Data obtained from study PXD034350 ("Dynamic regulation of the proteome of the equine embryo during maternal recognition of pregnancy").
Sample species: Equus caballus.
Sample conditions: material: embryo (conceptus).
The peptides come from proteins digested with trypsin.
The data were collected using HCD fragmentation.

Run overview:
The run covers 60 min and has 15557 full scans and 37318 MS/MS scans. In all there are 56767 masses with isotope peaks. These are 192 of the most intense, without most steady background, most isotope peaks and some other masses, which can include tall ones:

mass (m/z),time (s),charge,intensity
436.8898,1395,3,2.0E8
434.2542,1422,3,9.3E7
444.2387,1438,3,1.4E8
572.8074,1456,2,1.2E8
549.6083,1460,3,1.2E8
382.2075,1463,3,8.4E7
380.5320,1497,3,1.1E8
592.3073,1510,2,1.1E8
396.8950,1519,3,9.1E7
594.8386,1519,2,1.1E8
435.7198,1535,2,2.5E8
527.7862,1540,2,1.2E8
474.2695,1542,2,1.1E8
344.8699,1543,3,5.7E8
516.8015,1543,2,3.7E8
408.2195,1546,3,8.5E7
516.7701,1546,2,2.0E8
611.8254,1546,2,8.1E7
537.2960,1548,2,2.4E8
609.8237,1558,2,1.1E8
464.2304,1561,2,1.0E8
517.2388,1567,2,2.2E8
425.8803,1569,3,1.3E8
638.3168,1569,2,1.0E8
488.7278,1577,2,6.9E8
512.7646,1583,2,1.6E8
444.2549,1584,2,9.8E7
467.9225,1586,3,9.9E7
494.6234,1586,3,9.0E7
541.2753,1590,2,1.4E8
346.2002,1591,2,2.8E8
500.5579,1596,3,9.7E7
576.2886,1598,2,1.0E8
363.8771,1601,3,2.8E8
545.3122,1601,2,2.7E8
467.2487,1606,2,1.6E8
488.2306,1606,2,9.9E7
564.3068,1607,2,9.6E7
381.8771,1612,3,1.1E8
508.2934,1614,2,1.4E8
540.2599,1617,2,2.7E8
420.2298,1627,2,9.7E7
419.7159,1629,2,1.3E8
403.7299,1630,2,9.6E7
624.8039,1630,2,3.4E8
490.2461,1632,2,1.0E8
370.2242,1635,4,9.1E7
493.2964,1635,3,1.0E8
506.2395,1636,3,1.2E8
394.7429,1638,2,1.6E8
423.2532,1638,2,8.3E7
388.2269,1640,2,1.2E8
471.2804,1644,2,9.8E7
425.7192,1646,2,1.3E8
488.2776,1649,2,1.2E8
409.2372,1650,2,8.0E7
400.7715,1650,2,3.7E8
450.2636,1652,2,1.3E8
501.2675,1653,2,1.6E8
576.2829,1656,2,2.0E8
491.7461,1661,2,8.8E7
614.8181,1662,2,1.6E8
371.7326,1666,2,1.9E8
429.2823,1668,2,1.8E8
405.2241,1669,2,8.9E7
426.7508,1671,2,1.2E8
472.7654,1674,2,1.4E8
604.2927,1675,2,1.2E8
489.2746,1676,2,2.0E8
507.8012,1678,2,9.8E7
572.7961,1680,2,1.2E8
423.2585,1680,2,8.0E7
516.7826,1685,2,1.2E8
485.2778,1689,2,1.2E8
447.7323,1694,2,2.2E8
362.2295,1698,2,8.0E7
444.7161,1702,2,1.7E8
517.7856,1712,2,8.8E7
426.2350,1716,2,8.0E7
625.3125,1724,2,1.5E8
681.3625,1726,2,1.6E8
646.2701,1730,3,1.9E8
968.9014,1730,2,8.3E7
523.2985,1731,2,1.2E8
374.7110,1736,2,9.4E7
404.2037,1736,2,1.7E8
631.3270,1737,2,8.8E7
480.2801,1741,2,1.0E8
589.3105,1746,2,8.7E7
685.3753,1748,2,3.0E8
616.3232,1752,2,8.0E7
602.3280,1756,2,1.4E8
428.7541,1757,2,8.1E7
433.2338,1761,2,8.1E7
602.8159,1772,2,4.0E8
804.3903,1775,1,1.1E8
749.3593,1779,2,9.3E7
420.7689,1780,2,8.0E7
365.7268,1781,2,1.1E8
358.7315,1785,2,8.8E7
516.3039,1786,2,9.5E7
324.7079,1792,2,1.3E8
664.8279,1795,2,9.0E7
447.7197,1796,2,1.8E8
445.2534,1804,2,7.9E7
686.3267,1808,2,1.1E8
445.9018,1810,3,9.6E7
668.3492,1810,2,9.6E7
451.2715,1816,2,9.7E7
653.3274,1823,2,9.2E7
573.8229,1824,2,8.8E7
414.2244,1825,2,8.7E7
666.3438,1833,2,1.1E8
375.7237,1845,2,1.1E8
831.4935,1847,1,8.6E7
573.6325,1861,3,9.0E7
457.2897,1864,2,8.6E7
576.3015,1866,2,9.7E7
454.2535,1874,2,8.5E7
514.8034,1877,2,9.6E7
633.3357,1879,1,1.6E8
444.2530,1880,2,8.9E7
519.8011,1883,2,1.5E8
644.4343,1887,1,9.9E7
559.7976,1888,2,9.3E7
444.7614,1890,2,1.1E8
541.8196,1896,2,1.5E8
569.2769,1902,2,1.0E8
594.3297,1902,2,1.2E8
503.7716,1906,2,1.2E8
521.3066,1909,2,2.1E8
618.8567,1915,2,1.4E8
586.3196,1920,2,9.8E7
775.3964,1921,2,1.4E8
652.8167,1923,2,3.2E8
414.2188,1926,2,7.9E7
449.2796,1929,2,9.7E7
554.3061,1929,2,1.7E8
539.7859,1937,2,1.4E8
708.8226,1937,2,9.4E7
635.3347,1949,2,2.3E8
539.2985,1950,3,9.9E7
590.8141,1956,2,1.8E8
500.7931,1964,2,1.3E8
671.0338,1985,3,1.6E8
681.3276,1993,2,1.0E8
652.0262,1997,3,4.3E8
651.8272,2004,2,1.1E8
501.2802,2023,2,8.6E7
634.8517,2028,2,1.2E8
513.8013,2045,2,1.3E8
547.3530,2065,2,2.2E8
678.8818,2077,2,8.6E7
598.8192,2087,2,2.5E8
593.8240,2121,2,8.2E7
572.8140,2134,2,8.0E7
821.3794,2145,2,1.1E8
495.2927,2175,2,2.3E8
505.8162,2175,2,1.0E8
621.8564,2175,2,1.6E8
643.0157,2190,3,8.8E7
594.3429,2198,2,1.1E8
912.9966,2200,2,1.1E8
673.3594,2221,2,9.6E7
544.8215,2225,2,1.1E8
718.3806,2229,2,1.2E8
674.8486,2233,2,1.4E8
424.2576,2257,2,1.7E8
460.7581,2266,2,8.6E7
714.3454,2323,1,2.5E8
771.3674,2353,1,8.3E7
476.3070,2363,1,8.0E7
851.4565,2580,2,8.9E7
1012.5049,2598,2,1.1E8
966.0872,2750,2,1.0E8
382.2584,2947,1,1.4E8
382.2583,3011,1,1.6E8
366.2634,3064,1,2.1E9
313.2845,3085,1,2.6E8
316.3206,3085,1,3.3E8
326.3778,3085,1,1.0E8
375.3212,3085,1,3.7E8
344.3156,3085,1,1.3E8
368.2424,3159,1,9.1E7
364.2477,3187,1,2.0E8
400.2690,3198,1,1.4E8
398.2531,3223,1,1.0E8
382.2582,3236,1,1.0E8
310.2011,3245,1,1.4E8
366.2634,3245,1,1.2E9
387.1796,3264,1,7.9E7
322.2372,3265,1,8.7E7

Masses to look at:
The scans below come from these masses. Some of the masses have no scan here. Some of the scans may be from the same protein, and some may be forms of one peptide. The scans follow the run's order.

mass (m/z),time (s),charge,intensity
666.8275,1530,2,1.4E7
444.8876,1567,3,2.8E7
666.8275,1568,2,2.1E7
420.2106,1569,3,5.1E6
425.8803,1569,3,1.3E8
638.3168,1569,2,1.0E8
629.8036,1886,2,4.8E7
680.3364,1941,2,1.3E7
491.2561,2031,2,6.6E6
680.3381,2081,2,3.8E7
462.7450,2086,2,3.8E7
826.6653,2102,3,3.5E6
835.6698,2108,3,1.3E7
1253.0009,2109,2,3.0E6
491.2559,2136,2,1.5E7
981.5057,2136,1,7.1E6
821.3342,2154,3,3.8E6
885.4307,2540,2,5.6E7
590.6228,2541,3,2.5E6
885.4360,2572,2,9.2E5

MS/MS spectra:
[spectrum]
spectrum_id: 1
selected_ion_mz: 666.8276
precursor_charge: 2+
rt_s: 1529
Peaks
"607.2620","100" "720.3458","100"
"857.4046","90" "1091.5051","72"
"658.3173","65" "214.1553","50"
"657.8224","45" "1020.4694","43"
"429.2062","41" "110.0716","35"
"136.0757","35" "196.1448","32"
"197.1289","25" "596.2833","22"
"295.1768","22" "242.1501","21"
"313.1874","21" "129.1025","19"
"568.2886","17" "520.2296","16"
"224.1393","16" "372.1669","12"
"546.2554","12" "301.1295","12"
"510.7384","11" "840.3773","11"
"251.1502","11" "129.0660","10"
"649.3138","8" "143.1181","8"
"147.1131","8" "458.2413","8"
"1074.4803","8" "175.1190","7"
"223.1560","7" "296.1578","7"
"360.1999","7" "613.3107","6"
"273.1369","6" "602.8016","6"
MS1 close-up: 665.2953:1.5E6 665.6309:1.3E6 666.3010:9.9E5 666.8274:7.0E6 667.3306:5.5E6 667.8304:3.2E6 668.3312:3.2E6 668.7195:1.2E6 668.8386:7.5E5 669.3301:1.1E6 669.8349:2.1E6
Matched peaks: no assignments
First choice: unidentified

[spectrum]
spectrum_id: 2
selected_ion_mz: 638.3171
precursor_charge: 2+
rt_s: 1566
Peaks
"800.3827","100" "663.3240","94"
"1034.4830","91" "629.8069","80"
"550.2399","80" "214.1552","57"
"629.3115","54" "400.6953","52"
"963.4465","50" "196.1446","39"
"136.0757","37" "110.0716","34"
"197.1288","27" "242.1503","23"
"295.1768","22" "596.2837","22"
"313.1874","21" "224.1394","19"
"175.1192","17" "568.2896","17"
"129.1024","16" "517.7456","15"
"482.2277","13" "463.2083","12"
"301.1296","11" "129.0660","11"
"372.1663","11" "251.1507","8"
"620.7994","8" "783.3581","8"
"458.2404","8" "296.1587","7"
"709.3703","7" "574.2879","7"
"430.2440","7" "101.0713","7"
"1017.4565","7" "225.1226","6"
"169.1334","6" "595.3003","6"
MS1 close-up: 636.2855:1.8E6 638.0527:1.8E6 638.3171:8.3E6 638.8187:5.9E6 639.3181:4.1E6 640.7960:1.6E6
Matched peaks: y1 +R at 175.1192, y3 +C(+57.02)Q at 463.2083, y4 +S at 550.2399, y5 +L at 663.3240, y6 +H at 800.3827, y6++ at 400.6953, y7 +Y at 963.4465, y7++ at 482.2277, y8 +A at 1034.4830, y8++ at 517.7456, y9++ +I at 574.2879, b2 +QI at 242.1503, b3 +A at 313.1874, y6-NH3 at 783.3581, y8-NH3 at 1017.4565, b2-H2O at 224.1394, b2-NH3 at 225.1226, b3-H2O at 295.1768, b3-NH3 at 296.1587, b4-H2O at 458.2404, b5-H2O at 595.3003, b5-NH3 at 596.2837, b6-NH3 at 709.3703, a1 at 101.0713, a2 at 214.1552, prec-H2O++ at 629.3115, prec-NH3++ at 629.8069, internal-HL at 251.1507, internal-YH at 301.1296, internal-AYH at 372.1663, immonium H at 110.0716, immonium Y at 136.0757
First choice: QIAYHLSC(+57.02)QR, firm
Source protein: Uncharacterized protein (A0A9L0S3A6)

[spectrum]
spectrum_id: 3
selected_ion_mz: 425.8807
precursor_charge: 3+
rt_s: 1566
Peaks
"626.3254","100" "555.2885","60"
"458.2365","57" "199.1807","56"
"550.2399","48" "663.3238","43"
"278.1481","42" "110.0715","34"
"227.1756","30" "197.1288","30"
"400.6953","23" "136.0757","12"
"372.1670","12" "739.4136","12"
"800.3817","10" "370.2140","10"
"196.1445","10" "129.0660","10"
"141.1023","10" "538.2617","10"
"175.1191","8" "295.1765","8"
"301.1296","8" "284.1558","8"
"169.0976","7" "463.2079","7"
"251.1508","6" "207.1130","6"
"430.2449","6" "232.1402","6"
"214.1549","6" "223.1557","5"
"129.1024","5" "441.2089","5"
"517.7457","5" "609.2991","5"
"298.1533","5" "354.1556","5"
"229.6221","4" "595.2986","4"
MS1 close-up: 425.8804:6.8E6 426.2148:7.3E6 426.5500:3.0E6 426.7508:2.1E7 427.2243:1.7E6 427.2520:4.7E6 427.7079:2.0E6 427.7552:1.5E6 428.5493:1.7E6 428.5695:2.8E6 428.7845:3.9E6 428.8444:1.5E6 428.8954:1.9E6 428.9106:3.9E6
The same neutral mass as scan 2, in a different charge state and at about the same time. Shared peaks include scan 2's y1, y3, y4, y5, y6, y6++ and y8++.
Matched peaks: y1 +R at 175.1191, y3 +C(+57.02)Q at 463.2079, y4 +S at 550.2399, y5 +L at 663.3238, y6 +H at 800.3817, y6++ at 400.6953, y8++ +AY at 517.7457, b3-H2O at 295.1765, b4-H2O at 458.2365, b5-H2O at 595.2986, b5-H2O++ at 298.1533, a2 at 214.1549, internal-AYH at 372.1670, immonium H at 110.0715, immonium Y at 136.0757
First choice: QIAYHLSC(+57.02)QR, firm
Source protein: Uncharacterized protein (A0A9L0S3A6)

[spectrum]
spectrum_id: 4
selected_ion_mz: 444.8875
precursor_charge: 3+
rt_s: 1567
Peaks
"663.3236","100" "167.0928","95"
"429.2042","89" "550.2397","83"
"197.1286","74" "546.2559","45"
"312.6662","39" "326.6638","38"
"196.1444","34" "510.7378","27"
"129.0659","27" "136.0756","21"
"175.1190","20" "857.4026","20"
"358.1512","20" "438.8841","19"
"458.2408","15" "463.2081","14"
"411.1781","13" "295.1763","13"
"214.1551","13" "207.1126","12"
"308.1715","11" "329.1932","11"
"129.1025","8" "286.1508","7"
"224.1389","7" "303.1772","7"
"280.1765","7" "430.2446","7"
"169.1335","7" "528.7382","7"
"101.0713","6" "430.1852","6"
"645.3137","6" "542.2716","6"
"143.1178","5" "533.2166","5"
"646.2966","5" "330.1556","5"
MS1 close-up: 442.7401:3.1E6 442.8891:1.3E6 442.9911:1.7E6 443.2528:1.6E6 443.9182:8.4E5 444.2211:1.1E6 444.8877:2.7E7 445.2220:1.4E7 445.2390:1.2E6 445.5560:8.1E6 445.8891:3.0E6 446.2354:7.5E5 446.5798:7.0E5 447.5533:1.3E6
Relative to scan 3, this peptide measures about 57.02 Da heavier. Shared peaks include that scan's y1, y3, y4 and y5. Moved by the same mass, divided by the ion's charge: scan 3's y6 to 857.4026, y6++ to 429.2042, y8++ to 546.2559.
Matched peaks: y1 +R at 175.1190, y2 +Q at 303.1772, y3 +C(+57.02) at 463.2081, y4 +S at 550.2397, y5 +L at 663.3236, y6 +H(+57.02) at 857.4026, y6++ at 429.2042, y7++ +Y at 510.7378, y8++ +A at 546.2559, y2-NH3 at 286.1508, y4-NH3 at 533.2166, y5-H2O at 645.3137, y5-NH3 at 646.2966, b2-H2O at 224.1389, b3-H2O at 295.1763, b4-H2O at 458.2408, b5-H2O++ at 326.6638, a1 at 101.0713, a2 at 214.1551, prec-H2O+++ at 438.8841, internal-H(+57.02)L-CO at 280.1765, internal-H(+57.02)L at 308.1715, internal-YH(+57.02)-CO at 330.1556, internal-YH(+57.02) at 358.1512, internal-IAYH(+57.02) at 542.2716, immonium Y at 136.0756
First choice: QIAYH(+57.02)LSC(+57.02)QR, good
Source protein: Uncharacterized protein (A0A9L0S3A6)

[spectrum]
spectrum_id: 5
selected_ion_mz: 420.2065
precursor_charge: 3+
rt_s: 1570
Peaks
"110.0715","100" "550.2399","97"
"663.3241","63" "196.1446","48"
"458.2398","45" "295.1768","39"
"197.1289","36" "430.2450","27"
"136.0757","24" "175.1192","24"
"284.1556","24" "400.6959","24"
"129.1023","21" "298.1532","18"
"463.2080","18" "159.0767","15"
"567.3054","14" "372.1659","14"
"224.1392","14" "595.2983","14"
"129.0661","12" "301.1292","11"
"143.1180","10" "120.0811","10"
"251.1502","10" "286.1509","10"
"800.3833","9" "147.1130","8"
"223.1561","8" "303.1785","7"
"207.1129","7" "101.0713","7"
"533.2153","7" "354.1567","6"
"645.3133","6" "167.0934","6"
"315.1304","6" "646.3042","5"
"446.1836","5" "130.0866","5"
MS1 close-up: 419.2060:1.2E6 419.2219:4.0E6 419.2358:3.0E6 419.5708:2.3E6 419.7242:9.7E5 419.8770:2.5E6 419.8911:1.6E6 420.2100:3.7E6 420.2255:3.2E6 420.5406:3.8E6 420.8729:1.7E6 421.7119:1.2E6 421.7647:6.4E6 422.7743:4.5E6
Relative to scan 2, this peptide measures about 17.02 Da lighter. Shared peaks include that scan's y1, y3, y4, y5, y6 and y6++.
Matched peaks: y1 +R at 175.1192, y2 +Q at 303.1785, y3 +C(+57.02) at 463.2080, y4 +S at 550.2399, y5 +L at 663.3241, y6 +H at 800.3833, y6++ at 400.6959, y2-NH3 at 286.1509, y3-NH3 at 446.1836, y4-NH3 at 533.2153, y5-H2O at 645.3133, y5-NH3 at 646.3042, b2-H2O at 207.1129, a2 at 197.1289, internal-HL-CO at 223.1561, internal-HL at 251.1502, internal-YH at 301.1292, internal-AYH at 372.1659, immonium Q at 101.0713, immonium H at 110.0715, immonium Y at 136.0757
First choice: (-17.03)-QIAYHLSC(+57.02)QR, firm
Source protein: Uncharacterized protein (A0A9L0S3A6)

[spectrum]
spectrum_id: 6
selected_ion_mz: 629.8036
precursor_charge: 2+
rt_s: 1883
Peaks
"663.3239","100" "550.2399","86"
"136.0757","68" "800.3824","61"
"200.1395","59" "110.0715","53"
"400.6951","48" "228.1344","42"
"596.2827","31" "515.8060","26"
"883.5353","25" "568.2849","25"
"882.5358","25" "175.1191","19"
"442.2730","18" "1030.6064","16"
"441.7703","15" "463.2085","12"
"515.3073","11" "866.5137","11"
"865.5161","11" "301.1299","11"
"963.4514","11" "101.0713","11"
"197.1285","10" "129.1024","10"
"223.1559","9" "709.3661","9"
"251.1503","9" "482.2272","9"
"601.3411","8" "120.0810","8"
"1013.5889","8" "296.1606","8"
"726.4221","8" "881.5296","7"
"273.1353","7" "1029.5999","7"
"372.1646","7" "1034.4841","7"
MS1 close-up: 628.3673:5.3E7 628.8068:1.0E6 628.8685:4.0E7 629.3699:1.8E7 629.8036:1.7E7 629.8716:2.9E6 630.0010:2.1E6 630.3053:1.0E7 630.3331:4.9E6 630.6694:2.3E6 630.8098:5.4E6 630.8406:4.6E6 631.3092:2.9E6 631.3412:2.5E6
Same neutral mass as scan 5, at another charge, but 5 min later. Recurring here: that scan's y1, y3, y4, y5, y6 and y6++.
Matched peaks: y1 +R at 175.1191, y3 +C(+57.02)Q at 463.2085, y4 +S at 550.2399, y5 +L at 663.3239, y6 +H at 800.3824, y6++ at 400.6951, y7 +Y at 963.4514, y7++ at 482.2272, y8 +A at 1034.4841, b3 +(-17.03)-QIA at 296.1606, b5 +YH at 596.2827, b6 +L at 709.3661, a2 at 197.1285, a5 at 568.2849, internal-HL-CO at 223.1559, internal-HL at 251.1503, internal-YH-CO at 273.1353, internal-YH at 301.1299, internal-AYH at 372.1646, immonium Q at 101.0713, immonium H at 110.0715, immonium Y at 136.0757
First choice: (-17.03)-QIAYHLSC(+57.02)QR, firm
Source protein: Uncharacterized protein (A0A9L0S3A6)

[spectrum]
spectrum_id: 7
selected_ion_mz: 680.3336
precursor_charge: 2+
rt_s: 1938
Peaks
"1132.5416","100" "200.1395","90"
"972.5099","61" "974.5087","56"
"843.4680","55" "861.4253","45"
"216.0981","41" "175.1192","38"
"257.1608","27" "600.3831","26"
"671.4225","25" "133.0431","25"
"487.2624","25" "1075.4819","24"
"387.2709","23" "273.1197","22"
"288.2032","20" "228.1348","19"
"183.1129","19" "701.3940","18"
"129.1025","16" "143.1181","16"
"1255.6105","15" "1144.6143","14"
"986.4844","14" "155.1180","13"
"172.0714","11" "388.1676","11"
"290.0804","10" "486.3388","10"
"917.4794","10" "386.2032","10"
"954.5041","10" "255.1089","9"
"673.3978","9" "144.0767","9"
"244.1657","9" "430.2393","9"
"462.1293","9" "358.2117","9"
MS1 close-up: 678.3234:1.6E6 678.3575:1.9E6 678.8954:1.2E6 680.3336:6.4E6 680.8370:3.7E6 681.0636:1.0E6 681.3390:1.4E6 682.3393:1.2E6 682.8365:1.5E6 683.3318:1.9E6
Matched peaks: y1 +R at 175.1192, y2 +L at 288.2032, y3 +V at 387.2709, y4 +V at 486.3388, y5 +N at 600.3831, y6 +A at 671.4225, y7 +D(+57.02) at 843.4680, y8 +E at 972.5099, y9 +C(+57.02) at 1132.5416, b2 +NL at 228.1348, b3 +C(+57.02) at 388.1676, y8-H2O at 954.5041, a2 at 200.1395, internal-C(+57.02)E at 290.0804, internal-C(+57.02)ED(+57.02) at 462.1293, immonium C(cam) at 133.0431
First choice: NLC(+57.02)ED(+57.02)ANVVLR, tentative
Source protein: Uncharacterized protein (A0A9L0S3A6), if the peptide is right

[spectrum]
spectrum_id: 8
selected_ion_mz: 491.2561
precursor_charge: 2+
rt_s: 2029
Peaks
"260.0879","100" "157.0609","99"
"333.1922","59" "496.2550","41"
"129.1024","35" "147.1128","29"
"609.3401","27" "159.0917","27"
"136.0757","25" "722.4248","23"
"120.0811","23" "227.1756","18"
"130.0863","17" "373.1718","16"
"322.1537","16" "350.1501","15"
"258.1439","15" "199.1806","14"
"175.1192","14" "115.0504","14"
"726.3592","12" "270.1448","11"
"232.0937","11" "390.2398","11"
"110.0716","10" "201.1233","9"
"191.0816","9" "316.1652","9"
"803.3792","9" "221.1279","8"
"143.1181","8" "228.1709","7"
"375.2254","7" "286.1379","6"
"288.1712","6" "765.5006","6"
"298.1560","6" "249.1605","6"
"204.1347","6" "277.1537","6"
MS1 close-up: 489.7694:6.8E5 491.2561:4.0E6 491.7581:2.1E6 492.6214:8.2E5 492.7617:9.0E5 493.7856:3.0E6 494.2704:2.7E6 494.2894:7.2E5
Matched peaks: y1 +K at 147.1128, y2 +W at 333.1922, y3 +Y at 496.2550, y4 +I at 609.3401, y5 +I at 722.4248, b2 +(+57.02)-SD at 260.0879, b3 +I at 373.1718, y1-H2O at 129.1024, y1-NH3 at 130.0863, y2-NH3 at 316.1652, a2 at 232.0937, internal-II-CO at 199.1806, internal-II at 227.1756, internal-IY-CO at 249.1605, internal-IY at 277.1537, internal-YW-CO at 322.1537, internal-YW at 350.1501, internal-IIY at 390.2398, immonium Y at 136.0757, immonium W at 159.0917
First choice: (+57.02)-SDIIYWK, tentative / SD(+57.02)IIYWK, speculative
Positional isomers that this scan does not fully resolve.
Source protein: Uncharacterized protein (A0A9L0S3A6), if the peptide is right

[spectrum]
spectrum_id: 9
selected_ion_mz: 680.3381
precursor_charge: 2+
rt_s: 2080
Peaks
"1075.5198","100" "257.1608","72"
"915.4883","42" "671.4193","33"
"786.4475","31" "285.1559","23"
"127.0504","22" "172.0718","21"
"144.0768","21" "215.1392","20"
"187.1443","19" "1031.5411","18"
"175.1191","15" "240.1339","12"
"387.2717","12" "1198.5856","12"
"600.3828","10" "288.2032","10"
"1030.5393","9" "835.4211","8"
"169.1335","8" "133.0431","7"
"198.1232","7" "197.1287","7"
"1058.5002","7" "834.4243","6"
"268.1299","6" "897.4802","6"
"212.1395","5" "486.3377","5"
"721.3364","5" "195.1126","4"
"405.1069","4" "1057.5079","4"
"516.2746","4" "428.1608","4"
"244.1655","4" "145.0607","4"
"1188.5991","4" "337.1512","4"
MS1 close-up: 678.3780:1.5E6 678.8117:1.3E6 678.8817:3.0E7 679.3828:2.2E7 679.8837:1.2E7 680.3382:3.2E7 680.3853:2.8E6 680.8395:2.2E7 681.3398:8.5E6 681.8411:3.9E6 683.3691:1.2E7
Matched peaks: y1 +R at 175.1191, y2 +L at 288.2032, y3 +V at 387.2717, y4 +V at 486.3377, y5 +N at 600.3828, y6 +A at 671.4193, y7 +D at 786.4475, y8 +E at 915.4883, y9 +C(+57.02) at 1075.5198, y10 +L at 1188.5991, b1 +(+57.02)-N at 172.0718, b2 +L at 285.1559, y8-H2O at 897.4802, y9-H2O at 1057.5079, y9-NH3 at 1058.5002, b2-NH3 at 268.1299, b3-NH3 at 428.1608, a1 at 144.0768, a2 at 257.1608, internal-C(+57.02)ED at 405.1069, immonium C(cam) at 133.0431
First choice: (+57.02)-NLC(+57.02)EDANVVLR, fair
Source protein: Uncharacterized protein (A0A9L0S3A6), if the peptide is right

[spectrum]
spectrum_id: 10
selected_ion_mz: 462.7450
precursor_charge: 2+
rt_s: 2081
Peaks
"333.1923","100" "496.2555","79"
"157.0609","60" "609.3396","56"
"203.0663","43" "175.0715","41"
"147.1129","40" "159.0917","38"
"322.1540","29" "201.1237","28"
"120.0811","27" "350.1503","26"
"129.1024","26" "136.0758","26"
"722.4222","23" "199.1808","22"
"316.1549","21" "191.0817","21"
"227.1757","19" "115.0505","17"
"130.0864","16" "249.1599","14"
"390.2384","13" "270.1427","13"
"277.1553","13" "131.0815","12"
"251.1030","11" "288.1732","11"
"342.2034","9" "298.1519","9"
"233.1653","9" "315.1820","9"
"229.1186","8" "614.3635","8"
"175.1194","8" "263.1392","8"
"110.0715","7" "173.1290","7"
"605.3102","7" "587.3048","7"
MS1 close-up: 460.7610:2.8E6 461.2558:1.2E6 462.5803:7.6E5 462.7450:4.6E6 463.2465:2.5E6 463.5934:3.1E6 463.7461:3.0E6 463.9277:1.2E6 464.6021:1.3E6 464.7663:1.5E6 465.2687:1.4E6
Matched peaks: y1 +K at 147.1129, y2 +W at 333.1923, y3 +Y at 496.2555, y4 +I at 609.3396, y5 +I at 722.4222, b2 +SD at 203.0663, y1-H2O at 129.1024, y1-NH3 at 130.0864, y2-H2O at 315.1820, a2 at 175.0715, internal-II-CO at 199.1808, internal-DI-CO at 201.1237, internal-II at 227.1757, internal-DI at 229.1186, internal-IY-CO at 249.1599, internal-IY at 277.1553, internal-YW-CO at 322.1540, internal-DII at 342.2034, internal-YW at 350.1503, internal-IIY at 390.2384, immonium Y at 136.0758, immonium W at 159.0917
First choice: SDIIYWK, firm
Source protein: Uncharacterized protein (A0A9L0S3A6)

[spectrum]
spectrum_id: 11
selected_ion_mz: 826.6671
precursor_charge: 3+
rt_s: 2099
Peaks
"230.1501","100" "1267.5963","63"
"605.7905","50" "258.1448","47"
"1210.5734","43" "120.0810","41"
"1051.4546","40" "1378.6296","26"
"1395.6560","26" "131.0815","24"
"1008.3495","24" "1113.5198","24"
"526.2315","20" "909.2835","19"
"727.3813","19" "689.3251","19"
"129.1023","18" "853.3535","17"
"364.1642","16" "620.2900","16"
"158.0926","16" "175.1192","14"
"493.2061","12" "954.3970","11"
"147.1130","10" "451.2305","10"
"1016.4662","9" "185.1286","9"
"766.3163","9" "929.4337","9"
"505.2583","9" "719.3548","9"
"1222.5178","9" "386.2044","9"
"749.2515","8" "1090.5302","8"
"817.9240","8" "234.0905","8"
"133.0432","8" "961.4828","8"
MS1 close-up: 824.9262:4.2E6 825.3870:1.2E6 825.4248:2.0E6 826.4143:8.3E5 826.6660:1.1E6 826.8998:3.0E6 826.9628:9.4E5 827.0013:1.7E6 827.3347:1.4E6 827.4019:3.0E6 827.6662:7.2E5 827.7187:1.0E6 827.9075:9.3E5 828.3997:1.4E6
Matched peaks: y1 +K at 147.1130, y3 +GC(+57.02) at 364.1642, y4 +E at 493.2061, y6 +C(+57.02)I at 766.3163, y7 +S at 853.3535, y8 +T at 954.3970, y9 +P at 1051.4546, y9++ at 526.2315, y11 +GN at 1222.5178, b6 at 749.2515, b7 +C(+57.02) at 909.2835, b8 +V at 1008.3495, y1-H2O at 129.1023, immonium F at 120.0810, immonium C(cam) at 133.0432
First choice: M(+15.99)DHDFSC(+57.02)VFTGNPTSC(+57.02)IEGC(+57.02)K, firm
Source protein: Uncharacterized protein (A0A9L0S3A6)

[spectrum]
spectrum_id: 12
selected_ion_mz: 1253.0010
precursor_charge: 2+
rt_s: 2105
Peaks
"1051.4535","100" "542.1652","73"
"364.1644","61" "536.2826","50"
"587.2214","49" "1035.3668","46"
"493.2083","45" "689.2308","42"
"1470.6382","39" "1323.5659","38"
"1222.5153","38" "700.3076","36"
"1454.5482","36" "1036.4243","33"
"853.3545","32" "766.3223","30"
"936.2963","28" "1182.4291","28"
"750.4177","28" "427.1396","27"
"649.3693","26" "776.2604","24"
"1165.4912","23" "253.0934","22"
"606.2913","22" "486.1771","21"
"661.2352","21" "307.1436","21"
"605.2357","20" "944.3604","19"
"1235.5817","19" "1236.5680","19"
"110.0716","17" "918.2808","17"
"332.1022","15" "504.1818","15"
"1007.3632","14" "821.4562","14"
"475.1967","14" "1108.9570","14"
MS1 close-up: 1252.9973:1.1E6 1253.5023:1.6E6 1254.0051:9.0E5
Compared with scan 11, the neutral mass is about 27.01 Da heavier. The peaks in common include scan 11's y3, y4, y6, y7, y9 and y11. Shifted by that mass: that scan's b6 to 776.2604, b7 to 936.2963, b8 to 1035.3668.
Matched peaks: y2 +C(+57.02)K at 307.1436, y3 +G at 364.1644, y4 +E at 493.2083, y5 +I at 606.2913, y6 +C(+57.02) at 766.3223, y7 +S at 853.3545, y9 +PT at 1051.4535, y10 +N at 1165.4912, y11 +G at 1222.5153, y12 +T at 1323.5659, y13 +F at 1470.6382, b3 +(+43.01)-MDH at 427.1396, b4 +D at 542.1652, b5 +F at 689.2308, b6 +S at 776.2604, b7 +C(+57.02) at 936.2963, b8 +V at 1035.3668, b9 +F at 1182.4291, b12 +TGN at 1454.5482, y4-H2O at 475.1967, b7-H2O at 918.2808, a5 at 661.2352, internal-DH at 253.0934, immonium H at 110.0716
First choice: (+43.01)-MDHDFSC(+57.02)VFTGNPTSC(+57.02)IEGC(+57.02)K, good
Source protein: Uncharacterized protein (A0A9L0S3A6)

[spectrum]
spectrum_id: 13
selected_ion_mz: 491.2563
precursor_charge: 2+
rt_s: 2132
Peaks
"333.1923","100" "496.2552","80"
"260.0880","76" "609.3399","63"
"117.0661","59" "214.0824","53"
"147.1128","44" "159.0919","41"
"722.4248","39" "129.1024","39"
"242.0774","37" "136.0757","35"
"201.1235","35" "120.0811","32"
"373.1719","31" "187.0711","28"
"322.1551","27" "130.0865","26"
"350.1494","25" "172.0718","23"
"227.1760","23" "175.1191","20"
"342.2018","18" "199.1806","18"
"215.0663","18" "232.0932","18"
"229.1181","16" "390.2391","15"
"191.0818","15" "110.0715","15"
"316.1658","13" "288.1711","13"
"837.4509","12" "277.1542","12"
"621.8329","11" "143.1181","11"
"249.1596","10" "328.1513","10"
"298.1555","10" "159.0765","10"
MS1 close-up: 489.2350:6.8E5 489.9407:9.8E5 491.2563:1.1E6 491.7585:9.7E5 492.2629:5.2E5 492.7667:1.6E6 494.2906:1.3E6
Compared with scan 10, the neutral mass is about 57.02 Da heavier. The peaks in common include that scan's y1, y2, y3, y4 and y5. Moved by the same mass: that scan's b2 to 260.0880.
Matched peaks: y1 +K at 147.1128, y2 +W at 333.1923, y3 +Y at 496.2552, y4 +I at 609.3399, y5 +I at 722.4248, y6 +D at 837.4509, b2 +(+57.02)-SD at 260.0880, b3 +I at 373.1719, y1-H2O at 129.1024, y1-NH3 at 130.0865, y2-NH3 at 316.1658, b2-H2O at 242.0774, a1 at 117.0661, a2 at 232.0932, internal-II-CO at 199.1806, internal-DI-CO at 201.1235, internal-II at 227.1760, internal-DI at 229.1181, internal-IY-CO at 249.1596, internal-IY at 277.1542, internal-YW-CO at 322.1551, internal-DII at 342.2018, internal-YW at 350.1494, internal-IIY at 390.2391, immonium Y at 136.0757, immonium W at 159.0919
First choice: (+57.02)-SDIIYWK, good
Source protein: Uncharacterized protein (A0A9L0S3A6)

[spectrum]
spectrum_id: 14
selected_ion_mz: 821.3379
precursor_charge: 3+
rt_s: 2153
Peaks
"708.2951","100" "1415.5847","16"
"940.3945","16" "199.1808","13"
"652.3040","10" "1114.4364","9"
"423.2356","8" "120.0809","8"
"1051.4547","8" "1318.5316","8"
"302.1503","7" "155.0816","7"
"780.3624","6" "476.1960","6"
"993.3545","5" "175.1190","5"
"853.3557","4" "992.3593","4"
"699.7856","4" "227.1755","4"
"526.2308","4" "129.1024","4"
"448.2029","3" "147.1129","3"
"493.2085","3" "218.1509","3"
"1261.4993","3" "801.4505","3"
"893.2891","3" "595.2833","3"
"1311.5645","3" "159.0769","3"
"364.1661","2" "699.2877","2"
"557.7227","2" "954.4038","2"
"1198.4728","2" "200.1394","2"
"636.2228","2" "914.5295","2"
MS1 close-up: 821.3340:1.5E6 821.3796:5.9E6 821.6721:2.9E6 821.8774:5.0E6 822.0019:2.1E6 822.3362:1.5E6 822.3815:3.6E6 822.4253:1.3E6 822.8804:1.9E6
Relative to scan 11, this peptide measures about 15.99 Da lighter. Shared peaks include scan 11's y1, y3, y4, y7, y8, y9 and y9++. Moved by the same mass: that scan's b7 to 893.2891, b8 to 992.3593.
Matched peaks: y1 +K at 147.1129, y3 +GC(+57.02) at 364.1661, y4 +E at 493.2085, y7 +SC(+57.02)I at 853.3557, y8 +T at 954.4038, y9 +P at 1051.4547, y9++ at 526.2308, b7 at 893.2891, b8 +V at 992.3593, y1-H2O at 129.1024, immonium F at 120.0809
First choice: MDHDFSC(+57.02)VFTGNPTSC(+57.02)IEGC(+57.02)K, good
Source protein: Uncharacterized protein (A0A9L0S3A6)

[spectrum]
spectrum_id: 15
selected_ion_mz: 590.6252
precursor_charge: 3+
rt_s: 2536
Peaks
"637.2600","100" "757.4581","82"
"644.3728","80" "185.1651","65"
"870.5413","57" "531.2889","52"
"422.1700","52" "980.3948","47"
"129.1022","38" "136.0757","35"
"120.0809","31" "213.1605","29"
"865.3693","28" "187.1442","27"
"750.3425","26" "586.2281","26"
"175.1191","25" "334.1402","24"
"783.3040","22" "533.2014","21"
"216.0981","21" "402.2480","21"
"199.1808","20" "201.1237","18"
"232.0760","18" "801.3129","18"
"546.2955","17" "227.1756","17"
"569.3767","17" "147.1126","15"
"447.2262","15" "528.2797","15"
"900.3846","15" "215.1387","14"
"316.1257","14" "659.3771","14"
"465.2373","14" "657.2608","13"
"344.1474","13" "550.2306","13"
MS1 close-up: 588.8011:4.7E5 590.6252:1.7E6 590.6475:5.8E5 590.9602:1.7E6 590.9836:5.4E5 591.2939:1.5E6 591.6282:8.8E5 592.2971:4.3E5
Matched peaks: y1 +K at 147.1126, y3 +C(+57.02)D at 422.1700, y4 +Q at 550.2306, y5 +S at 637.2600, y6 +L at 750.3425, y7 +D at 865.3693, y8 +D at 980.3948, b2 +LV at 213.1605, y1-H2O at 129.1022, y4-NH3 at 533.2014, b5-H2O at 546.2955, b6-H2O at 659.3771, a2 at 185.1651, internal-IDD at 344.1474, internal-YSTL at 465.2373, immonium Y at 136.0757
First choice: LVYSTLIDDLSQC(+57.02)DK, firm
Source protein: Uncharacterized protein (A0A9L0S3A6)

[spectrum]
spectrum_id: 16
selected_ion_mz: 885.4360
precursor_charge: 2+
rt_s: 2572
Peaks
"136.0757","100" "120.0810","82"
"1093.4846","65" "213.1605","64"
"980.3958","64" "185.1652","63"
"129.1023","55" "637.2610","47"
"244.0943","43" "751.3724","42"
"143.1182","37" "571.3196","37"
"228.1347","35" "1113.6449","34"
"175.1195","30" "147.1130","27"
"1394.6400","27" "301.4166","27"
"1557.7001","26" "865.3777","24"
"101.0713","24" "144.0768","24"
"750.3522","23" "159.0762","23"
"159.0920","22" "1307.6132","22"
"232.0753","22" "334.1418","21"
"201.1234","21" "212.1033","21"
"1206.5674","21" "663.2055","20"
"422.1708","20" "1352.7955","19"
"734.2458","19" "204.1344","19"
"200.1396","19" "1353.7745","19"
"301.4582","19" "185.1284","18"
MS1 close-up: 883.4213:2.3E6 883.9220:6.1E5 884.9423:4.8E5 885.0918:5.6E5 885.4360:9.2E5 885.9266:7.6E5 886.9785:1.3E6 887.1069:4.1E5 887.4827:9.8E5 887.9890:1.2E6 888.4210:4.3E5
The same neutral mass as scan 15, at another charge. The peaks in common include that scan's b2, y1, y3, y5, y6, y7 and y8.
Matched peaks: y1 +K at 147.1130, y3 +C(+57.02)D at 422.1708, y5 +SQ at 637.2610, y6 +L at 750.3522, y7 +D at 865.3777, y8 +D at 980.3958, y9 +I at 1093.4846, y10 +L at 1206.5674, y11 +T at 1307.6132, y12 +S at 1394.6400, y13 +Y at 1557.7001, b2 +LV at 213.1605, y1-H2O at 129.1023, a2 at 185.1652, internal-LS at 201.1234, immonium Q at 101.0713, immonium Y at 136.0757
First choice: LVYSTLIDDLSQC(+57.02)DK, firm
Source protein: Uncharacterized protein (A0A9L0S3A6)

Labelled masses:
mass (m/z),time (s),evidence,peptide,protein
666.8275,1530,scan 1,not assigned,-
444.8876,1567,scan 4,QIAYH(+57.02)LSC(+57.02)QR,Uncharacterized protein (A0A9L0S3A6)
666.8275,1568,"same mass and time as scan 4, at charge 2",QIAYH(+57.02)LSC(+57.02)QR,Uncharacterized protein (A0A9L0S3A6)
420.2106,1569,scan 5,(-17.03)-QIAYHLSC(+57.02)QR,Uncharacterized protein (A0A9L0S3A6)
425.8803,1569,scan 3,QIAYHLSC(+57.02)QR,Uncharacterized protein (A0A9L0S3A6)
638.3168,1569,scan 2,QIAYHLSC(+57.02)QR,Uncharacterized protein (A0A9L0S3A6)
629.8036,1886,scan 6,(-17.03)-QIAYHLSC(+57.02)QR,Uncharacterized protein (A0A9L0S3A6)
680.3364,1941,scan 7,NLC(+57.02)ED(+57.02)ANVVLR (only a guess),"Uncharacterized protein (A0A9L0S3A6), if the peptide is right"
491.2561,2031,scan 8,(+57.02)-SDIIYWK (uncertain),"Uncharacterized protein (A0A9L0S3A6), if the peptide is right"
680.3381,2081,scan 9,(+57.02)-NLC(+57.02)EDANVVLR (uncertain),"Uncharacterized protein (A0A9L0S3A6), if the peptide is right"
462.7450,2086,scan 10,SDIIYWK,Uncharacterized protein (A0A9L0S3A6)
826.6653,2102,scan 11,M(+15.99)DHDFSC(+57.02)VFTGNPTSC(+57.02)IEGC(+57.02)K,Uncharacterized protein (A0A9L0S3A6)
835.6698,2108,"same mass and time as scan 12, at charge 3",(+43.01)-MDHDFSC(+57.02)VFTGNPTSC(+57.02)IEGC(+57.02)K,Uncharacterized protein (A0A9L0S3A6)
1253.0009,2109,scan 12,(+43.01)-MDHDFSC(+57.02)VFTGNPTSC(+57.02)IEGC(+57.02)K,Uncharacterized protein (A0A9L0S3A6)
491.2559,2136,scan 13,(+57.02)-SDIIYWK,Uncharacterized protein (A0A9L0S3A6)
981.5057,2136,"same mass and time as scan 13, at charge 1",(+57.02)-SDIIYWK,Uncharacterized protein (A0A9L0S3A6)
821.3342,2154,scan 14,MDHDFSC(+57.02)VFTGNPTSC(+57.02)IEGC(+57.02)K,Uncharacterized protein (A0A9L0S3A6)
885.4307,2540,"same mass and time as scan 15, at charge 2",LVYSTLIDDLSQC(+57.02)DK,Uncharacterized protein (A0A9L0S3A6)
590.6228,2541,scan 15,LVYSTLIDDLSQC(+57.02)DK,Uncharacterized protein (A0A9L0S3A6)
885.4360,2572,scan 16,LVYSTLIDDLSQC(+57.02)DK,Uncharacterized protein (A0A9L0S3A6)

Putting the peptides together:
- Scans 2, 3, 4, 5, 6, 10, 11, 12, 13, 14, 15 and 16: 4 peptides of Uncharacterized protein (A0A9L0S3A6). These scans cover residues 91-128 and 154-168 of its 535 residues. Scans 7, 8 and 9 may belong here too.